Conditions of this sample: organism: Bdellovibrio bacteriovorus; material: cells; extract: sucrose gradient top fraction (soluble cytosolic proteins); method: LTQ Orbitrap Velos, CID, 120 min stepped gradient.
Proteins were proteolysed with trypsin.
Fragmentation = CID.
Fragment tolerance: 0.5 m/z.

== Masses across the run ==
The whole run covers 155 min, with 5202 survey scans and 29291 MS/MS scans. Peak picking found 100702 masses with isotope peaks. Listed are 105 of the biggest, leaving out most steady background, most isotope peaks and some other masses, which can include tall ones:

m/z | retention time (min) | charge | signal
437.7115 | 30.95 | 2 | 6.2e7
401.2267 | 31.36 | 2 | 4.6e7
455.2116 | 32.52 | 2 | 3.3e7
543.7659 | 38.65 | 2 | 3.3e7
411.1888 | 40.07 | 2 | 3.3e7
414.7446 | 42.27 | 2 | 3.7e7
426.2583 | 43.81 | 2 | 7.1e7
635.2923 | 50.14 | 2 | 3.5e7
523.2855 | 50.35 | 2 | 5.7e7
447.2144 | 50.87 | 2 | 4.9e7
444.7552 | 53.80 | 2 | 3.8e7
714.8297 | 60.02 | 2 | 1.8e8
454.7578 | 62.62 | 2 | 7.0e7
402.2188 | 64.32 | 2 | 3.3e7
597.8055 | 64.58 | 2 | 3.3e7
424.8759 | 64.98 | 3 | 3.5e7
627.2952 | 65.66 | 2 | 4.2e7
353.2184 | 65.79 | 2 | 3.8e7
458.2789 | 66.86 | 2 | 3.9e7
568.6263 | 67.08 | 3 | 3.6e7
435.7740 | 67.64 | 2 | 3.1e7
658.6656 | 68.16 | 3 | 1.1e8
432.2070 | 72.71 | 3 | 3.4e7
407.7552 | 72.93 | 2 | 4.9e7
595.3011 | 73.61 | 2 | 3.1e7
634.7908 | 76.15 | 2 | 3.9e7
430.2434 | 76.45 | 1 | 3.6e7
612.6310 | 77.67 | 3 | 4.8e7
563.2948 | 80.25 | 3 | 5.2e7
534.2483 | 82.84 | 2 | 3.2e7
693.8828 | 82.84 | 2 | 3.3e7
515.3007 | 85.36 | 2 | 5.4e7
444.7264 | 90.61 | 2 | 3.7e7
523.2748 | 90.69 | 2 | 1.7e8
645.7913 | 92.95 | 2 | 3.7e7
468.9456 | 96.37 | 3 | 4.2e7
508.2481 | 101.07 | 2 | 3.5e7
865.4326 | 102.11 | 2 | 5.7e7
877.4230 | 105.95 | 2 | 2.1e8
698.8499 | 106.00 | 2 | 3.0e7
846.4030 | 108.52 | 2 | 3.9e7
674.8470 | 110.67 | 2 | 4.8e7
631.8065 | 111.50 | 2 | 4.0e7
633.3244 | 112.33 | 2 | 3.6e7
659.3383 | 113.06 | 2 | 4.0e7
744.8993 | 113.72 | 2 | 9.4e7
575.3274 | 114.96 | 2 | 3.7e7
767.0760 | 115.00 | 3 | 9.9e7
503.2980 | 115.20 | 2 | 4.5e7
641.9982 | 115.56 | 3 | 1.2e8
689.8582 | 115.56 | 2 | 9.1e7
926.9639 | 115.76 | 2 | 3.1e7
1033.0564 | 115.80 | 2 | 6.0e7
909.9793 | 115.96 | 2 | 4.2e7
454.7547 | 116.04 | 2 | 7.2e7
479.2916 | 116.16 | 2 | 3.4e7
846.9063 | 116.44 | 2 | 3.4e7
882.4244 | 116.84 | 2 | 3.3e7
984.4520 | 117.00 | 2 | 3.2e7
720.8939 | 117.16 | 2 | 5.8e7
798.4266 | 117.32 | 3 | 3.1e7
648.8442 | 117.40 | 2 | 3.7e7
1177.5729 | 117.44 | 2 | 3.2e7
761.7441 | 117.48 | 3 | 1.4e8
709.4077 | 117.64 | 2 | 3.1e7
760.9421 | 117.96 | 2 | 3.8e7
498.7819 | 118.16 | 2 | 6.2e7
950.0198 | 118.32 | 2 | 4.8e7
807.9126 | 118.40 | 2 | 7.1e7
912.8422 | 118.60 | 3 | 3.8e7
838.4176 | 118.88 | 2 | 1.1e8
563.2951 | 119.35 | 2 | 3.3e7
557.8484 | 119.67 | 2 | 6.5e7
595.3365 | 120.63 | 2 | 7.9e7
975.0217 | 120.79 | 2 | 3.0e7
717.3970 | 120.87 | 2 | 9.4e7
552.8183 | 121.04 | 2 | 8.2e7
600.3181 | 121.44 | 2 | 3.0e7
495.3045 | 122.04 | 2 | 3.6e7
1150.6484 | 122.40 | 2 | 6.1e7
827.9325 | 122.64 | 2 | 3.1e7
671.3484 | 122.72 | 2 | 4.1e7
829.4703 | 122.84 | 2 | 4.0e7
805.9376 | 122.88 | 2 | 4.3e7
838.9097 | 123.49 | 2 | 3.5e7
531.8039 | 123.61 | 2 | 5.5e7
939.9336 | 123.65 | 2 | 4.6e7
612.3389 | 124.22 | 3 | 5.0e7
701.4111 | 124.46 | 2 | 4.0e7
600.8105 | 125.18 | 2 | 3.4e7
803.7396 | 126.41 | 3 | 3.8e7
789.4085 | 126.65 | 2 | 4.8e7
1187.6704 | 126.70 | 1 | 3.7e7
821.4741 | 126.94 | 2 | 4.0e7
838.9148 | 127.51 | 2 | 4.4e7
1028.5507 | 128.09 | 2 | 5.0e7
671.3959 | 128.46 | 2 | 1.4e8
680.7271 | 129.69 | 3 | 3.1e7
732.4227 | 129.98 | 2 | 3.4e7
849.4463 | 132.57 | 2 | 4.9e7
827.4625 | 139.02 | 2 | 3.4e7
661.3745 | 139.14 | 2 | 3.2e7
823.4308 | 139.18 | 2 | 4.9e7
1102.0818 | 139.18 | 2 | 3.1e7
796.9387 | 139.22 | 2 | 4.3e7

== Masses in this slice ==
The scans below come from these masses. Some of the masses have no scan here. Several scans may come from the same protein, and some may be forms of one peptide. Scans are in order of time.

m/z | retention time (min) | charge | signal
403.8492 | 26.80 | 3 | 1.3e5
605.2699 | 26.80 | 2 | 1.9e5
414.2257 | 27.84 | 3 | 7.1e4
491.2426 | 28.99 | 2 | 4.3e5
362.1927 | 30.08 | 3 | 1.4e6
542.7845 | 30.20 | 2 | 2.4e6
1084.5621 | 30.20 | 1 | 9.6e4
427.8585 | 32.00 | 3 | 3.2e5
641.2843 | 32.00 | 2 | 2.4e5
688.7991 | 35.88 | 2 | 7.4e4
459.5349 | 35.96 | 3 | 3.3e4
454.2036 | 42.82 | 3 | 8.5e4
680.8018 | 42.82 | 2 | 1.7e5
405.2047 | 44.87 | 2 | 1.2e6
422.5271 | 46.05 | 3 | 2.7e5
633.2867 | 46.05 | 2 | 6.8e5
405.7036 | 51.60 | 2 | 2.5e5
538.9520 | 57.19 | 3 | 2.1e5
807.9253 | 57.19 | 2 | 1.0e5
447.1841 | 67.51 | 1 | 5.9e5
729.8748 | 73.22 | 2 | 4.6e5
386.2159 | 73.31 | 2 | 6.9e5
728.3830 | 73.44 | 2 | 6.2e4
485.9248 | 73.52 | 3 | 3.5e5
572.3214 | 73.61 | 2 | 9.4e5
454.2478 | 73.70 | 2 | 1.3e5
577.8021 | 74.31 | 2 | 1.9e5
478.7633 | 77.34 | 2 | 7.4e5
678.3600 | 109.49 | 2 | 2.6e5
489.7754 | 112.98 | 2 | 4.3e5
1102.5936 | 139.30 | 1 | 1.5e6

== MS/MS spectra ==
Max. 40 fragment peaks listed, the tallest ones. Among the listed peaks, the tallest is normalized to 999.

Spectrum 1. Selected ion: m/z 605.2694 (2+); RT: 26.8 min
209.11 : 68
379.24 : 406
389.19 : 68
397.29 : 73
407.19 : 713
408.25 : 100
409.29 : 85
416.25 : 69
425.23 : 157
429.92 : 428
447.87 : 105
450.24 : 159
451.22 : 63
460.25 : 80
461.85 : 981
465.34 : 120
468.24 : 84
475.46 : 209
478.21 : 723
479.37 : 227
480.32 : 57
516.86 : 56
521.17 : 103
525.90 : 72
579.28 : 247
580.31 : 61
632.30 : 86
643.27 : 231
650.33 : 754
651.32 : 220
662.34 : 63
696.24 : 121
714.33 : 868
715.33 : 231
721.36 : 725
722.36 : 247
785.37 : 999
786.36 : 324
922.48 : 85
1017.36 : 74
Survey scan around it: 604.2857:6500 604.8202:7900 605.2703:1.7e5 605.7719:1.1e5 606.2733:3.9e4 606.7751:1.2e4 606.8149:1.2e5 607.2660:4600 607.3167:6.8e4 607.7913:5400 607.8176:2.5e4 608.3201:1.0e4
Interpreted peaks: {"y5": 643.27, "y6 +A": 714.33, "y7 +A": 785.37, "y8 +H": 922.48, "y8^2": 461.85, "b4": 425.23, "b4-H2O": 407.19, "b7-H2O": 696.24, "b10-H2O": 1017.36, "a4": 397.29, "a5": 468.24, "b5-H2O or y4-H2O": 478.21, "b4-H2O+i": 408.25, "y6+i": 715.33, "y7+i": 786.36}
Best candidate: ESAHAAM(+15.99)SYAR
Match confidence: 99%

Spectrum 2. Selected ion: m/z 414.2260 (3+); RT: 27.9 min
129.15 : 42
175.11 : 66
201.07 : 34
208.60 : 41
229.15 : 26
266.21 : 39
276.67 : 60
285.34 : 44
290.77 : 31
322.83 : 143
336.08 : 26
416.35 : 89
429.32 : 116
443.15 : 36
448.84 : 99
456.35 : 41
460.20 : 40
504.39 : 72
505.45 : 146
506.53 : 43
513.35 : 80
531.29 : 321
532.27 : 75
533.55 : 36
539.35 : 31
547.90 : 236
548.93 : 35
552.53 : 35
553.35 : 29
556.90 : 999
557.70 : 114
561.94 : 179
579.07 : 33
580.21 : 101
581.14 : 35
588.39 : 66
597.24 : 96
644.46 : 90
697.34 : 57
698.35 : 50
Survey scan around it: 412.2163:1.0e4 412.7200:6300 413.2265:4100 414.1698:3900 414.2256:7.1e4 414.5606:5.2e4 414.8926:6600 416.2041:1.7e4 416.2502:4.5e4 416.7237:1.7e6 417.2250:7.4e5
Interpreted peaks: {"y1 +R": 175.11, "y3 +LK": 416.35, "y3^2": 208.60, "y4 +D": 531.29, "y4^2": 266.21, "y5 +I": 644.46, "y5^2": 322.83, "y7^2 +DH": 448.84, "y9^2 +SE": 556.90, "b4": 460.20, "b5 +H": 597.24, "y9-H2O^2": 547.90, "b4-NH3": 443.15, "b5-NH3": 580.21, "y4+i": 532.27, "b5-NH3+i": 581.14}
Best candidate: KSEDHIDLKR
Match confidence: 99%

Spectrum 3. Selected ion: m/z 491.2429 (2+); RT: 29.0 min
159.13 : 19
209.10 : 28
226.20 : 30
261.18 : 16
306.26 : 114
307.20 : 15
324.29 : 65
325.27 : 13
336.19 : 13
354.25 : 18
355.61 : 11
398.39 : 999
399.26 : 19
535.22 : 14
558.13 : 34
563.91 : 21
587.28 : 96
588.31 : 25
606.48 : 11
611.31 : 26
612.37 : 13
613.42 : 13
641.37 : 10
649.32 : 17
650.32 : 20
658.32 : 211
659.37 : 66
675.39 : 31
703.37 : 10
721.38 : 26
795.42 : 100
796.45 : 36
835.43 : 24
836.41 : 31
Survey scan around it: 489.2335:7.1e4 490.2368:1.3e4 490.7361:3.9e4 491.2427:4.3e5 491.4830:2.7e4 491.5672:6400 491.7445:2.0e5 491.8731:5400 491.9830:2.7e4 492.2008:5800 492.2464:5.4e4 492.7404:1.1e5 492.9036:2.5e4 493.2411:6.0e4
Interpreted peaks: {"y2 +NK": 261.18, "y4 +YY": 587.28, "y5 +A": 658.32, "y6 +H": 795.42, "y6^2": 398.39, "b3 +SVH": 324.29, "b6 +AYY": 721.38, "b7 +N": 835.43, "b3-H2O": 306.26, "b6-H2O": 703.37, "y4+i": 588.31, "y5+i": 659.37, "y6+i": 796.45}
Best candidate: SVHAYYNK
Match confidence: 99%

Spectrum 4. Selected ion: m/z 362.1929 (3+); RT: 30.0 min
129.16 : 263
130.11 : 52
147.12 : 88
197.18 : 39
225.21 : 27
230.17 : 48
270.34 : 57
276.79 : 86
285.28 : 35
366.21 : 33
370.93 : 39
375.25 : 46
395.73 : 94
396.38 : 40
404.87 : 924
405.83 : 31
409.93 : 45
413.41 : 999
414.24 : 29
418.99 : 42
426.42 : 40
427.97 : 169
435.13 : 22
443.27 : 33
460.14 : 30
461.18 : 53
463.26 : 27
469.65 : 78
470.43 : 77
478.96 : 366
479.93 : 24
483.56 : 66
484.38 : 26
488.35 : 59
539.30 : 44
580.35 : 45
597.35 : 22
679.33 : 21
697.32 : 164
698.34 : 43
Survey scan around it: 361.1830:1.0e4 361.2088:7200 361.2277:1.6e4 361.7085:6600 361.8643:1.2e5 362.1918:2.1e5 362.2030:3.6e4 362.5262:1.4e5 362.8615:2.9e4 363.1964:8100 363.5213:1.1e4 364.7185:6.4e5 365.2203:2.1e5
Relative to scan 2, this peptide measures about 156.10 Da lighter. Recurring here: scan 2's b4 and b5. Shifted by that mass, divided by the ion's charge: that scan's y4 to 375.25 (y3 here), y5 to 488.35 (y4 here), y7^2 to 370.93 (y6^2 here), y9^2 to 478.96 (y8^2 here).
Interpreted peaks: {"y1 +K": 147.12, "y3 +DL": 375.25, "y4 +I": 488.35, "y6^2 +DH": 370.93, "y8^2 +SE": 478.96, "b4": 460.14, "b5 +H": 597.35, "b7^2 +ID": 413.41, "y1-H2O": 129.16}
Best candidate: KSEDHIDLK
Match confidence: 99%

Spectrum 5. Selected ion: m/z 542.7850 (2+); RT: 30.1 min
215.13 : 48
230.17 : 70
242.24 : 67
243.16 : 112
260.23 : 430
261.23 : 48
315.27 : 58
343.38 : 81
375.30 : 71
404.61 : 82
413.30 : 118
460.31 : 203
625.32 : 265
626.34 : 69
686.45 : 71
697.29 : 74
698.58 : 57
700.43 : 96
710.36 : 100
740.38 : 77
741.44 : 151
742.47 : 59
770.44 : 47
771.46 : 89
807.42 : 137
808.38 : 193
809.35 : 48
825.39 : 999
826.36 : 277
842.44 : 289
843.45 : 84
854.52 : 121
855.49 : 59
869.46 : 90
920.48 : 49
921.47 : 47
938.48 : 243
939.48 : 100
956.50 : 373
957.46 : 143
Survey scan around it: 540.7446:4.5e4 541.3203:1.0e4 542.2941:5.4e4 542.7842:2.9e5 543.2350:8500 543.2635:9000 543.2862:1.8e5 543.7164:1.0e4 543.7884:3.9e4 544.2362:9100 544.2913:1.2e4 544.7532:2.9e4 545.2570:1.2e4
Same neutral mass as scan 4, in a different charge state and at about the same time. The peaks in common include scan 4's b4, b7^2 and y3.
Interpreted peaks: {"y2 +LK": 260.23, "y3 +D": 375.30, "y5 +HI": 625.32, "y6 +D": 740.38, "y7 +E": 869.46, "y8 +S": 956.50, "b4": 460.31, "b6 +HI": 710.36, "b7 +D": 825.39, "b7^2": 413.30, "b8 +L": 938.48, "y2-H2O": 242.24, "y2-NH3": 243.16, "b7-H2O": 807.42, "b7-NH3": 808.38, "b8-H2O": 920.48, "y5+i": 626.34, "b7-NH3+i": 809.35, "b7+i": 826.36, "y8+i": 957.46}
Best candidate: KSEDHIDLK
Match confidence: 99%

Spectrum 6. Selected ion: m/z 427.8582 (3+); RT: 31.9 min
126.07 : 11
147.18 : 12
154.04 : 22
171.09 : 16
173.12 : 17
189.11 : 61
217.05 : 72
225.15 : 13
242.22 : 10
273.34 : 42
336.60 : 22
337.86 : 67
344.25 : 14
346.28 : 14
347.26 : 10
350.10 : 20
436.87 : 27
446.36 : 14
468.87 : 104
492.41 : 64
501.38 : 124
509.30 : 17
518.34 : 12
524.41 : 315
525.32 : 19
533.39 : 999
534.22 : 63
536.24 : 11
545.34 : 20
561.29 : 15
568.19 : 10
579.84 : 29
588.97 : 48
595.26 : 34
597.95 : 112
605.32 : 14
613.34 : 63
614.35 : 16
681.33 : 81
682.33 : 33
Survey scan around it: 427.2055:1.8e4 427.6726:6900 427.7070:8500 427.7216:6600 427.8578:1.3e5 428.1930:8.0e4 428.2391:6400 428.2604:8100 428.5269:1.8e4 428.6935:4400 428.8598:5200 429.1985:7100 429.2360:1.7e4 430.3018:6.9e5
Interpreted peaks: {"y4^2": 273.34, "y5^2 +E": 337.86, "y7^2 +M(+15.99)D": 468.87, "y8^2 +E": 533.39, "y9^2 +E": 597.95, "b2 +SE": 217.05, "y8-H2O^2": 524.41, "a2": 189.11}
Best candidate: SEEM(+15.99)DELREK
Match confidence: 99%

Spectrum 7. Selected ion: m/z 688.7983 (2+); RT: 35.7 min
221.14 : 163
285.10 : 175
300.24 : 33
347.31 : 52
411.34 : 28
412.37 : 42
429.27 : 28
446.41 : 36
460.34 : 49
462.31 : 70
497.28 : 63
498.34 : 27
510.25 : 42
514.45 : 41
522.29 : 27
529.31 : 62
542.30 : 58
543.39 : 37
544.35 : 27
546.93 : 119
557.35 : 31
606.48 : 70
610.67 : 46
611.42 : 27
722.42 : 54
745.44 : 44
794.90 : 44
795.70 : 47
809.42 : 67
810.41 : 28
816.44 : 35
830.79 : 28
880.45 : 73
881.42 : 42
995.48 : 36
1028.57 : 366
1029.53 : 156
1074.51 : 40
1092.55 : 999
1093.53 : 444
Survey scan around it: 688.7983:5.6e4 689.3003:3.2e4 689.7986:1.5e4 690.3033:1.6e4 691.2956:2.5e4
Interpreted peaks: {"y4": 522.29, "y6 +EA": 722.42, "y7 +S": 809.42, "y8 +A": 880.45, "y9 +D": 995.48, "y10 +P": 1092.55, "y10^2": 546.93, "b2 +M(+15.99)H": 285.10, "b4 +PD": 497.28, "y10-H2O": 1074.51, "y7+i": 810.41, "y8+i": 881.42, "y10+i": 1093.53}
Best candidate: M(+15.99)HPDASEATM(+15.99)VR
Match confidence: 99%

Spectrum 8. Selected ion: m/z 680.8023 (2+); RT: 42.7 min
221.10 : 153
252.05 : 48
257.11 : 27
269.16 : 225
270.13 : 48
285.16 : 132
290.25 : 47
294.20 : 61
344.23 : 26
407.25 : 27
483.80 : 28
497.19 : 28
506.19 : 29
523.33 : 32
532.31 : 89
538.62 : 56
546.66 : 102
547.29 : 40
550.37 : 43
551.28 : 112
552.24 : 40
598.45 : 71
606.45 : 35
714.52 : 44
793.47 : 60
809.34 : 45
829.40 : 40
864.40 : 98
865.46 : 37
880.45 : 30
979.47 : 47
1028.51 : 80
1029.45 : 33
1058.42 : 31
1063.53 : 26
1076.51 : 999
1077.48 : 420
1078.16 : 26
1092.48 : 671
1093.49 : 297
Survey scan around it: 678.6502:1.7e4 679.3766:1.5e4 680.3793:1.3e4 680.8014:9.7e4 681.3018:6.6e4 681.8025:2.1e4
Relative to scan 7, this peptide measures about 15.99 Da lighter. Shared peaks include that scan's b2 and b4. Moved by the same mass: that scan's y4 to 506.19, y7 to 793.47, y8 to 864.40, y9 to 979.47, y10 to 1076.51.
Interpreted peaks: {"y4": 506.19, "y7 +SEA": 793.47, "y8 +A": 864.40, "y9 +D": 979.47, "y10 +P": 1076.51, "b2 +M(+15.99)H": 285.16, "b4 +PD": 497.19, "y10-H2O": 1058.42, "b5-H2O": 550.37, "b5-NH3": 551.28, "b5-NH3+i": 552.24, "y8+i": 865.46, "y10+i": 1077.48}
Best candidate: M(+15.99)HPDASEATMVR
Match confidence: 90%

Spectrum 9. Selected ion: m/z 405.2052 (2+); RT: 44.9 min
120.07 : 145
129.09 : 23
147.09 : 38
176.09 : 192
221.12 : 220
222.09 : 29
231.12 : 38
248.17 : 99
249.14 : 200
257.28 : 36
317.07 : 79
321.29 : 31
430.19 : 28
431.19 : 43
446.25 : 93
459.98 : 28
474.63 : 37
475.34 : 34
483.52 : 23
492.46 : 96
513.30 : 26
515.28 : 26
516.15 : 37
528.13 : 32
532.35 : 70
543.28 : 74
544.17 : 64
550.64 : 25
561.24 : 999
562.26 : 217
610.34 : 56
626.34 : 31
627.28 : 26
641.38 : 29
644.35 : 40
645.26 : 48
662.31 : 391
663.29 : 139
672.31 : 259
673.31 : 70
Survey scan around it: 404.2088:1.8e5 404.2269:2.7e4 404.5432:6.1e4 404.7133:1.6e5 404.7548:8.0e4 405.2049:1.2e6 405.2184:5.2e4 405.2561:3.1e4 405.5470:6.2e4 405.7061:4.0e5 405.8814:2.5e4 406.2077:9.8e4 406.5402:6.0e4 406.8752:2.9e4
Interpreted peaks: {"y1 +K": 147.09, "y3 +GI": 317.07, "y4 +E": 446.25, "y5 +D": 561.24, "y6 +T": 662.31, "b2 +FT": 249.14, "b6": 663.29, "y1-H2O": 129.09, "y5-H2O": 543.28, "y6-H2O": 644.35, "b2-H2O": 231.12, "a2": 221.12, "y5+i": 562.26}
Best candidate: FTDEGIK
Match confidence: 99%

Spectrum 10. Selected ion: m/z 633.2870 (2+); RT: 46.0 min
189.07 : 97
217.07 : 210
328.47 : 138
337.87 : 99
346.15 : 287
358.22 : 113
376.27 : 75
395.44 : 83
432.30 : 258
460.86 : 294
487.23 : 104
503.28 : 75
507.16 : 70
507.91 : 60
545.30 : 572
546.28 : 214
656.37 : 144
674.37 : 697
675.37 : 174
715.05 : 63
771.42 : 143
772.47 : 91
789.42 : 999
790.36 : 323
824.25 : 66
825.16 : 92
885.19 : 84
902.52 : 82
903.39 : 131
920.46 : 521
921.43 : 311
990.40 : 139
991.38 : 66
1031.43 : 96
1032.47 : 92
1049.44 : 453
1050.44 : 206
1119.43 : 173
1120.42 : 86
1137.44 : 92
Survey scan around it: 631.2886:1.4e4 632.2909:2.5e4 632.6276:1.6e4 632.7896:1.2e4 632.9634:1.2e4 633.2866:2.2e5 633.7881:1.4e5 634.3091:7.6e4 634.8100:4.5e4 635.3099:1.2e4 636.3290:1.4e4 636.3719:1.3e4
Compared with scan 6, this peptide measures about 15.99 Da lighter. The peaks in common include that scan's b2 and y5^2. Moved by the same mass, divided by the ion's charge: that scan's y7^2 to 460.86.
Interpreted peaks: {"y3 +REK": 432.30, "y4 +L": 545.30, "y5 +E": 674.37, "y5^2": 337.87, "y6 +D": 789.42, "y6^2": 395.44, "y7 +M": 920.46, "y7^2": 460.86, "y8 +E": 1049.44, "b2 +SE": 217.07, "b3 +E": 346.15, "b8": 990.40, "b9 +E": 1119.43, "y5-H2O": 656.37, "y6-H2O": 771.42, "y7-H2O": 902.52, "y7-NH3": 903.39, "y8-H2O": 1031.43, "a2": 189.07, "y4+i": 546.28, "y5+i": 675.37, "y6-H2O+i": 772.47, "y6+i": 790.36, "y7+i": 921.43, "b8+i": 991.38, "y8+i": 1050.44, "b9+i": 1120.42}
Best candidate: SEEMDELREK
Match confidence: 99%

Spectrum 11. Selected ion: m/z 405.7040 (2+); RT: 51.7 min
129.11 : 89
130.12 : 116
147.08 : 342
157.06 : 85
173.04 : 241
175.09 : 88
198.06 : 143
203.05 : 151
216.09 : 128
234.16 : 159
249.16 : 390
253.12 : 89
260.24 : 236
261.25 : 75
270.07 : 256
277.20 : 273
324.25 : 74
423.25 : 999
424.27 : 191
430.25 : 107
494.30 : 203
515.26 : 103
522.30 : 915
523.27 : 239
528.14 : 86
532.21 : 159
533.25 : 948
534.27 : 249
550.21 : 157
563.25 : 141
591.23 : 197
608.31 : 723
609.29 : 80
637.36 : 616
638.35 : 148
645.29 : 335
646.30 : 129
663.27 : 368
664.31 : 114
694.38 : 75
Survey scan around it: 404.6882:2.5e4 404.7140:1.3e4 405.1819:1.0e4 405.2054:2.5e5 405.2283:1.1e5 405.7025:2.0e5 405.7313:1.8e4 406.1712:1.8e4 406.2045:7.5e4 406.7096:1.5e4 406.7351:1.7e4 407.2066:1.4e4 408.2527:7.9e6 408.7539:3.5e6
Interpreted peaks: {"y1 +K": 147.08, "y2 +S": 234.16, "y4 +IF": 494.30, "y5 +N": 608.31, "b2 +SD": 203.05, "b4 +NI": 430.25, "y1-H2O": 129.11, "y1-NH3": 130.12, "y2-H2O": 216.09, "a2": 175.09, "y5+i": 609.29}
Best candidate: SDNIFSK
Match confidence: 99%

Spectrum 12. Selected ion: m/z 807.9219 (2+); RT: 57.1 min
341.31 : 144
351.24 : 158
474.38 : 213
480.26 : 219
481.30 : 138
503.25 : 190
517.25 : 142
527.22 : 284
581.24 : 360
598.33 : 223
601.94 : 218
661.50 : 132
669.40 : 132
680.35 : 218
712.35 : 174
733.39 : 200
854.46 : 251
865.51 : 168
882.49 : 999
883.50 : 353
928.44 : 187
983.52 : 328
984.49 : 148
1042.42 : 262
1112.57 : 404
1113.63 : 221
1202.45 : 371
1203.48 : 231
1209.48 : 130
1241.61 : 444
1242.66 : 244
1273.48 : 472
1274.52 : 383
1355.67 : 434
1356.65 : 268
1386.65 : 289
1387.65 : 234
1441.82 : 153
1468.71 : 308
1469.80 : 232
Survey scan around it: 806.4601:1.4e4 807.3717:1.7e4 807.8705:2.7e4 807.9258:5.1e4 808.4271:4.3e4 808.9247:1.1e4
Interpreted peaks: {"y4": 503.25, "y6 +TE": 733.39, "b4": 527.22, "b5 +A": 598.33, "b6 +N": 712.35, "b8 +GI": 882.49, "b9 +T": 983.52, "b10 +E": 1112.57, "b11 +E": 1241.61, "b12 +N": 1355.67, "b13 +I": 1468.71, "b5-NH3": 581.24, "b8-NH3": 865.51, "a8": 854.46, "b8+i": 883.50, "b9+i": 984.49, "b10+i": 1113.63, "b11+i": 1242.66, "b12+i": 1356.65, "b13+i": 1469.80}
Best candidate: RQIEANGITEENIK
Match confidence: 99%

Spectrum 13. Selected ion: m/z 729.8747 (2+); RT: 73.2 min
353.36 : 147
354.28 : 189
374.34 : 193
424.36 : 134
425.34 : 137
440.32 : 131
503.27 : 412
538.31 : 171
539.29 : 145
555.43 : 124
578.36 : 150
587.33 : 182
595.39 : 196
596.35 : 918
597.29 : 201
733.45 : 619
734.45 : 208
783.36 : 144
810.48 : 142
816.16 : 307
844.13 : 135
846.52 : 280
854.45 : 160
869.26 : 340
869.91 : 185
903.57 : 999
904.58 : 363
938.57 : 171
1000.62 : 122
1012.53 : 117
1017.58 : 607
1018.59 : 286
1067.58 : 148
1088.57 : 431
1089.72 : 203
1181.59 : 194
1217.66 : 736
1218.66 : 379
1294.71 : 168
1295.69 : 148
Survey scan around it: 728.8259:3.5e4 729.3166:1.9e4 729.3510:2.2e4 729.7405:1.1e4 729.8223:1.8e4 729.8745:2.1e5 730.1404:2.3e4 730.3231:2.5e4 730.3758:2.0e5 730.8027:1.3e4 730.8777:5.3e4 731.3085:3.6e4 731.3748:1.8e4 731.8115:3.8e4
Interpreted peaks: {"y3 +NIK": 374.34, "y4 +E": 503.27, "y6 +TE": 733.45, "y7 +I": 846.52, "y8 +G": 903.57, "y9 +N": 1017.58, "y10 +A": 1088.57, "y11 +E": 1217.66, "y9-NH3": 1000.62, "b3-H2O": 353.36, "b3-NH3": 354.28, "b4-H2O": 424.36, "b4-NH3": 425.34, "b5-H2O": 538.31, "b6-H2O": 595.39, "b6-NH3": 596.35, "b8-NH3": 810.48, "b9-H2O": 938.57, "b10-H2O": 1067.58, "b11-H2O": 1181.59, "b12-H2O": 1294.71, "b6-NH3+i": 597.29, "y6+i": 734.45, "y8+i": 904.58, "y9+i": 1018.59, "y10+i": 1089.72, "y11+i": 1218.66}
Best candidate: QIEANGITEENIK
Match confidence: 99%

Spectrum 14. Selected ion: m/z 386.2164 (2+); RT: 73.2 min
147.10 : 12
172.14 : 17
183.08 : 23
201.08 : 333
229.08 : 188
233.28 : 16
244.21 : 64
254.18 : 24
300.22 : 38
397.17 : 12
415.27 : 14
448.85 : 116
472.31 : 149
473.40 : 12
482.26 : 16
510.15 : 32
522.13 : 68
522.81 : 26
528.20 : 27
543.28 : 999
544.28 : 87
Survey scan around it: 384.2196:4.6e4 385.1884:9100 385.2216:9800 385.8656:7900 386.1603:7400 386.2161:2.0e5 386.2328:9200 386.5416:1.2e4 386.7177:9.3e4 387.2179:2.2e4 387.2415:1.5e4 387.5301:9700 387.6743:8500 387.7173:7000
Interpreted peaks: {"y1 +K": 147.10, "y2 +P": 244.21, "y4 +DI": 472.31, "y5 +A": 543.28, "b2 +DL": 229.08, "b3 +A": 300.22, "b5 +DI": 528.20, "b4-H2O": 397.17, "b5-H2O": 510.15, "a2": 201.08, "y4+i": 473.40, "y5+i": 544.28}
Best candidate: DLADIPK
Match confidence: 50%
Competing matches: DIADIPK (prob. 50%)
Mass alone cannot separate the I and L versions.

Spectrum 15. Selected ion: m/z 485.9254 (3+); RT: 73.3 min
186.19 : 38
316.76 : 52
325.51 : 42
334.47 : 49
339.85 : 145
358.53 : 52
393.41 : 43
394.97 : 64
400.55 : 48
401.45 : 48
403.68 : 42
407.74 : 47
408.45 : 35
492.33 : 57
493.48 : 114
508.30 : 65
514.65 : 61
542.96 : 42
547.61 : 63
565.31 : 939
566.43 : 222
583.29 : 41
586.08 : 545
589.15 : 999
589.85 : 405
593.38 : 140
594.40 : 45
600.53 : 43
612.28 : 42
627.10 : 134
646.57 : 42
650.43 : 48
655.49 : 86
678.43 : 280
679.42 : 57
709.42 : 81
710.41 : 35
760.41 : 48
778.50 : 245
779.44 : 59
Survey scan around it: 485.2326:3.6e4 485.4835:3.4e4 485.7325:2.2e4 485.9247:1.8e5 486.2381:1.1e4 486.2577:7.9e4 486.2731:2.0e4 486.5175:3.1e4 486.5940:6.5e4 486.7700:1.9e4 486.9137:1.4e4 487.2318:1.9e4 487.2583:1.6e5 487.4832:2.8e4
Interpreted peaks: {"y3 +VM(+15.99)K": 393.41, "y4 +D": 508.30, "y5 +G": 565.31, "y6 +L": 678.43, "y6^2": 339.85, "y7^2 +Q": 403.68, "b5": 492.33, "b6 +T": 593.38, "b7 +G": 650.43, "b8 +Q": 778.50, "b13^2": 655.49, "y5+i": 566.43, "b6+i": 594.40, "y6+i": 679.42, "b8+i": 779.44}
Best candidate: GHLALTGQLGDVM(+15.99)K
Match confidence: 99%

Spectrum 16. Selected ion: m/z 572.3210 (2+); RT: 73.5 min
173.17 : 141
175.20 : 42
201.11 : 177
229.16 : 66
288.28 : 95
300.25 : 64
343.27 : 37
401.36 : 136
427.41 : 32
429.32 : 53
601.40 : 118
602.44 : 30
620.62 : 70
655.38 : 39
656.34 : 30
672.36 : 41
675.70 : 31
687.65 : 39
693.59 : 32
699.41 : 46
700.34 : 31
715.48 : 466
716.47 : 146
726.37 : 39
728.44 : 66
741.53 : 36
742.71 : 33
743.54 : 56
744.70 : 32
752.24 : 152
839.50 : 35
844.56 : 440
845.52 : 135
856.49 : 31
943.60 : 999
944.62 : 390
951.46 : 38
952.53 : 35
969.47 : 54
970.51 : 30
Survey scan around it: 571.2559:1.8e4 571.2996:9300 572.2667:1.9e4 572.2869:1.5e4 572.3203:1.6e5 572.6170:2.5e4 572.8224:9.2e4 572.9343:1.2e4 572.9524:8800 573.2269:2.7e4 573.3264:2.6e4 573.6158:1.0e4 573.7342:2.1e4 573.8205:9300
Interpreted peaks: {"y1 +R": 175.20, "y2 +I": 288.28, "y3 +L": 401.36, "y5 +EA": 601.40, "y6 +N": 715.48, "y7 +E": 844.56, "y8 +V": 943.60, "b2 +TV": 201.11, "b3 +V": 300.25, "b4 +E": 429.32, "b6 +NE": 672.36, "b7 +A": 743.54, "b8 +L": 856.49, "b9 +I": 969.47, "b6-NH3": 655.38, "b7-NH3": 726.37, "b8-NH3": 839.50, "a2": 173.17, "y5+i": 602.44, "y6+i": 716.47, "b7+i": 744.70, "y7+i": 845.52, "y8+i": 944.62, "b9+i": 970.51}
Best candidate: TVVENEALIR
Match confidence: 99%

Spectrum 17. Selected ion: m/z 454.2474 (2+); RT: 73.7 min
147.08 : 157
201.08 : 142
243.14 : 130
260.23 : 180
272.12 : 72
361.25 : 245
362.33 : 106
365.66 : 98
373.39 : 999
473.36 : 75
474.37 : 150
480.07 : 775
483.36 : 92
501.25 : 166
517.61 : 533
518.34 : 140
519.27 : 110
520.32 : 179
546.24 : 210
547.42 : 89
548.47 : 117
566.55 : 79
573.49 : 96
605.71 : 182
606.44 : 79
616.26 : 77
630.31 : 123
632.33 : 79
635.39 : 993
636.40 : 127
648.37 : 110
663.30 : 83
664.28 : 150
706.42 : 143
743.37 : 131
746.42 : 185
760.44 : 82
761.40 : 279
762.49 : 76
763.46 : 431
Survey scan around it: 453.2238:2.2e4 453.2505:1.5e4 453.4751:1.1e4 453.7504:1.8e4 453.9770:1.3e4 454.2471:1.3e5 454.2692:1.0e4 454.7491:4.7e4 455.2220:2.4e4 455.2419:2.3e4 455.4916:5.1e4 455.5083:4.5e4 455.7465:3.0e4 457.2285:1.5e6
Interpreted peaks: {"y1 +K": 147.08, "y2 +I": 260.23, "y4 +LF": 520.32, "y5 +D": 635.39, "y6 +Q": 763.46, "b5": 501.25, "b6 +F": 648.37, "b7 +I": 761.40, "y2-NH3": 243.14, "y6-NH3": 746.42, "y6-H2O^2": 373.39, "b6-H2O": 630.31, "b7-H2O": 743.37, "a5": 473.36, "y5+i": 636.40, "b7+i": 762.49}
Best candidate: GSQDLFIK
Match confidence: 99%

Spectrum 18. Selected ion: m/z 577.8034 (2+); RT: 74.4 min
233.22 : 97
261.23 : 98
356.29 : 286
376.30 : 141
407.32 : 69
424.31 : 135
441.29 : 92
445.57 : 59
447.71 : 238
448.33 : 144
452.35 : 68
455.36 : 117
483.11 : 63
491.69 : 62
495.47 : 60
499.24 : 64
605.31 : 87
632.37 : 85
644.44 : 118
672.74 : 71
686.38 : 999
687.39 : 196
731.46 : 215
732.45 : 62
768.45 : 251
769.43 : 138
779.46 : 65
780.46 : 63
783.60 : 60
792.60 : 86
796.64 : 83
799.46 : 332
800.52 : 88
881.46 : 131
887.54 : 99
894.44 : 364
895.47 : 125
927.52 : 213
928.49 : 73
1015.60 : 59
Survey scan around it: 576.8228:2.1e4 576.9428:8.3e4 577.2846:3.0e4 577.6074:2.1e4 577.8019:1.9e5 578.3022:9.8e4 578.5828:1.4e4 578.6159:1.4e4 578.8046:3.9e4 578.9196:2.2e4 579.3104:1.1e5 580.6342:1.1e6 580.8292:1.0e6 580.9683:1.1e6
Interpreted peaks: {"y3 +SNR": 376.30, "y5 +YF": 686.38, "y6 +I": 799.46, "y7 +Q": 927.52, "b3 +INQ": 356.29, "b5 +IY": 632.37, "b6 +F": 779.46, "y7-H2O^2": 455.36, "b4-NH3": 452.35, "a4": 441.29, "y5+i": 687.39, "y6+i": 800.52, "y7+i": 928.49}
Best candidate: INQIYFSNR
Match confidence: 99%

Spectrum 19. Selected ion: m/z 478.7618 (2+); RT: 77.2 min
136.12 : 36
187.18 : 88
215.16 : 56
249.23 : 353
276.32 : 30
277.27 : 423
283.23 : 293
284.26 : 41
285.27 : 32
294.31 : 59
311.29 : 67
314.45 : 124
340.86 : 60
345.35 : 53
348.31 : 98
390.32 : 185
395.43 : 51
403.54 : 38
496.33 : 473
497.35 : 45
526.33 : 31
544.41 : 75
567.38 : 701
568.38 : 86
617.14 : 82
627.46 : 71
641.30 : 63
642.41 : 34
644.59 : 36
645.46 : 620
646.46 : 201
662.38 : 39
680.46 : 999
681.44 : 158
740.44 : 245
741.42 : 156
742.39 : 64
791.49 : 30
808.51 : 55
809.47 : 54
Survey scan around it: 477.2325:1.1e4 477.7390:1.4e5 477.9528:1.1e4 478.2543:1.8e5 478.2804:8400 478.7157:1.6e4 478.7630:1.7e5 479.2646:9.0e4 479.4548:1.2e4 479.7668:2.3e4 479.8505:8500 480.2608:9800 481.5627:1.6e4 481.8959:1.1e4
Interpreted peaks: {"y2 +TR": 276.32, "y4 +GY": 496.33, "y5 +A": 567.38, "y6 +I": 680.46, "y6^2": 340.86, "b2 +YL": 277.27, "b3 +I": 390.32, "b6 +AGY": 681.44, "y6-H2O": 662.38, "a2": 249.23, "y4+i": 497.35, "y5+i": 568.38}
Best candidate: YLIAGYTR
Match confidence: 95%

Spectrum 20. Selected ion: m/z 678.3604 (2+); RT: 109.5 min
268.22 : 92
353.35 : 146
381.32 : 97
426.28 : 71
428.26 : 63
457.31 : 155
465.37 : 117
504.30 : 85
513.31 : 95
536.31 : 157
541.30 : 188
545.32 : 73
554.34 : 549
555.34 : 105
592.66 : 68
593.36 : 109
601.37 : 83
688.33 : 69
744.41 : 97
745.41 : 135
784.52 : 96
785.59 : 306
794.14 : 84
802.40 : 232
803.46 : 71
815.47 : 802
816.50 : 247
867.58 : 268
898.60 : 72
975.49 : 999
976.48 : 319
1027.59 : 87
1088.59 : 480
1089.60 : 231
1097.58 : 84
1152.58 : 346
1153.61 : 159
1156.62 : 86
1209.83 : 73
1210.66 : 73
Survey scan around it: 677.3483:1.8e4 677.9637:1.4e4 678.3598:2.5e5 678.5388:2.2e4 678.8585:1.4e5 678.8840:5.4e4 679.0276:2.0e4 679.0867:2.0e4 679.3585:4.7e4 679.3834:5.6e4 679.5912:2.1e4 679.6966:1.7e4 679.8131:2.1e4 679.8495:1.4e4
Interpreted peaks: {"y5": 457.31, "y6 +P": 554.34, "y9 +FGG": 815.47, "y10 +C(+57.02)": 975.49, "y11 +L": 1088.59, "y12^2 +I": 601.37, "b3 +GPI": 268.22, "b4 +L": 381.32, "b5 +C(+57.02)": 541.30, "b6 +F": 688.33, "b7 +G": 745.41, "b8 +G": 802.40, "b12": 1152.58, "b13 +G": 1209.83, "y6-H2O": 536.31, "y7-H2O": 593.36, "a4": 353.35, "a5": 513.31, "y6+i": 555.34, "b8+i": 803.46, "y9+i": 816.50, "y10+i": 976.48, "y11+i": 1089.60, "b12+i": 1153.61}
Best candidate: GPILC(+57.02)FGGPPGVGK
Match confidence: 99%

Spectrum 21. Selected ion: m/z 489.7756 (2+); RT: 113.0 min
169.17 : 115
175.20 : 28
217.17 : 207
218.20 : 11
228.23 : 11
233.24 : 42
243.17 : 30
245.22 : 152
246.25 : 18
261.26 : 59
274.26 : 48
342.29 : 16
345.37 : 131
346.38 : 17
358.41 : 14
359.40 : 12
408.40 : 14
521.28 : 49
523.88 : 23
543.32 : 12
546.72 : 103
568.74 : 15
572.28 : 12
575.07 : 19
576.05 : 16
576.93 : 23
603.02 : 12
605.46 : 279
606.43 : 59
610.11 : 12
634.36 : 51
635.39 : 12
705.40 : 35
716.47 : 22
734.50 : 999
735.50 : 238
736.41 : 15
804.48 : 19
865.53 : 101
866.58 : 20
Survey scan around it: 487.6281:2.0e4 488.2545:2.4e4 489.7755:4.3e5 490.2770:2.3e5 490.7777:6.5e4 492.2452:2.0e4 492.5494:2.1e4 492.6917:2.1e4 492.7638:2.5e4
Interpreted peaks: {"y1 +R": 175.20, "y2 +V": 274.26, "y3 +A": 345.37, "y5 +FL": 605.46, "y6 +E": 734.50, "y7 +M": 865.53, "b2 +IM": 245.22, "b4 +EF": 521.28, "b5 +L": 634.36, "b6 +A": 705.40, "b7 +V": 804.48, "y6-H2O": 716.47, "a2": 217.17, "b5+i": 635.39, "y6+i": 735.50, "y7+i": 866.58}
Best candidate: IMEFLAVR
Match confidence: 99%

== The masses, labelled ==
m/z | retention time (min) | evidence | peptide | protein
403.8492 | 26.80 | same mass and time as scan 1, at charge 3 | ESAHAAM(+15.99)SYAR | lon2
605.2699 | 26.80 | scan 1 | ESAHAAM(+15.99)SYAR | lon2
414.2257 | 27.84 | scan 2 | KSEDHIDLKR | lon2
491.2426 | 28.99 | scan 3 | SVHAYYNK | Nitroreductase family protein (Q6ML69)
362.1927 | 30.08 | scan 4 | KSEDHIDLK | lon2
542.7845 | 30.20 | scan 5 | KSEDHIDLK | lon2
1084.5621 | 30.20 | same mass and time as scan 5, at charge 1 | KSEDHIDLK | lon2
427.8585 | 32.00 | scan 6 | SEEM(+15.99)DELREK | lon2
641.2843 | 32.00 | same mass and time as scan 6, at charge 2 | SEEM(+15.99)DELREK | lon2
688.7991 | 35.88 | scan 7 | M(+15.99)HPDASEATM(+15.99)VR | lon2
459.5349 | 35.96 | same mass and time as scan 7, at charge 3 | M(+15.99)HPDASEATM(+15.99)VR | lon2
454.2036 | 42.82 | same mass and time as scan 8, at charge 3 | M(+15.99)HPDASEATMVR | lon2
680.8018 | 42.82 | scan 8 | M(+15.99)HPDASEATMVR | lon2
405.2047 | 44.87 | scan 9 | FTDEGIK | lon2
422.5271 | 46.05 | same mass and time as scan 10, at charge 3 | SEEMDELREK | lon2
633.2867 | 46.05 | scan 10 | SEEMDELREK | lon2
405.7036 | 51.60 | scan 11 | SDNIFSK | Nitroreductase family protein (Q6ML69)
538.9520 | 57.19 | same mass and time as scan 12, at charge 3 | RQIEANGITEENIK | lon2
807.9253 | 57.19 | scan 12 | RQIEANGITEENIK | lon2
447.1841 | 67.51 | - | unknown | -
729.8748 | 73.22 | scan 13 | QIEANGITEENIK | lon2
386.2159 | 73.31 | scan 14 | DLADIPK (I or L uncertain) | lon2
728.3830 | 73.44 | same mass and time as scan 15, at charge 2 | GHLALTGQLGDVM(+15.99)K | lon2
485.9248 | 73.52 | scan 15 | GHLALTGQLGDVM(+15.99)K | lon2
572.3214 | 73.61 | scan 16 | TVVENEALIR | lon2
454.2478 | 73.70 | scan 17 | GSQDLFIK | Nitroreductase family protein (Q6ML69)
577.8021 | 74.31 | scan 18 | INQIYFSNR | Nitroreductase family protein (Q6ML69)
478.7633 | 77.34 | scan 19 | YLIAGYTR | lon2
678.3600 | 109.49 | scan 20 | GPILC(+57.02)FGGPPGVGK | lon2
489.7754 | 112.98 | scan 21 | IMEFLAVR | lon2
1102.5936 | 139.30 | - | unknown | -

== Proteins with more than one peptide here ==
- Scans 1, 2, 4, 5, 6, 7, 8, 9, 10, 12, 13, 14, 15, 16, 19, 20 and 21: 14 peptides of Lon protease 2 (lon2, Q6MGP8). These scans cover residues 128-137, 253-262, 286-297, 311-320, 339-346, 354-367, 515-543, 627-651 and 748-754 of its 801 residues.
- Scans 3, 11, 17 and 18: 4 peptides of Nitroreductase family protein (Bd2149, Q6ML69). These scans cover residues 2-8, 114-122, 128-135 and 246-253 of its 255 residues.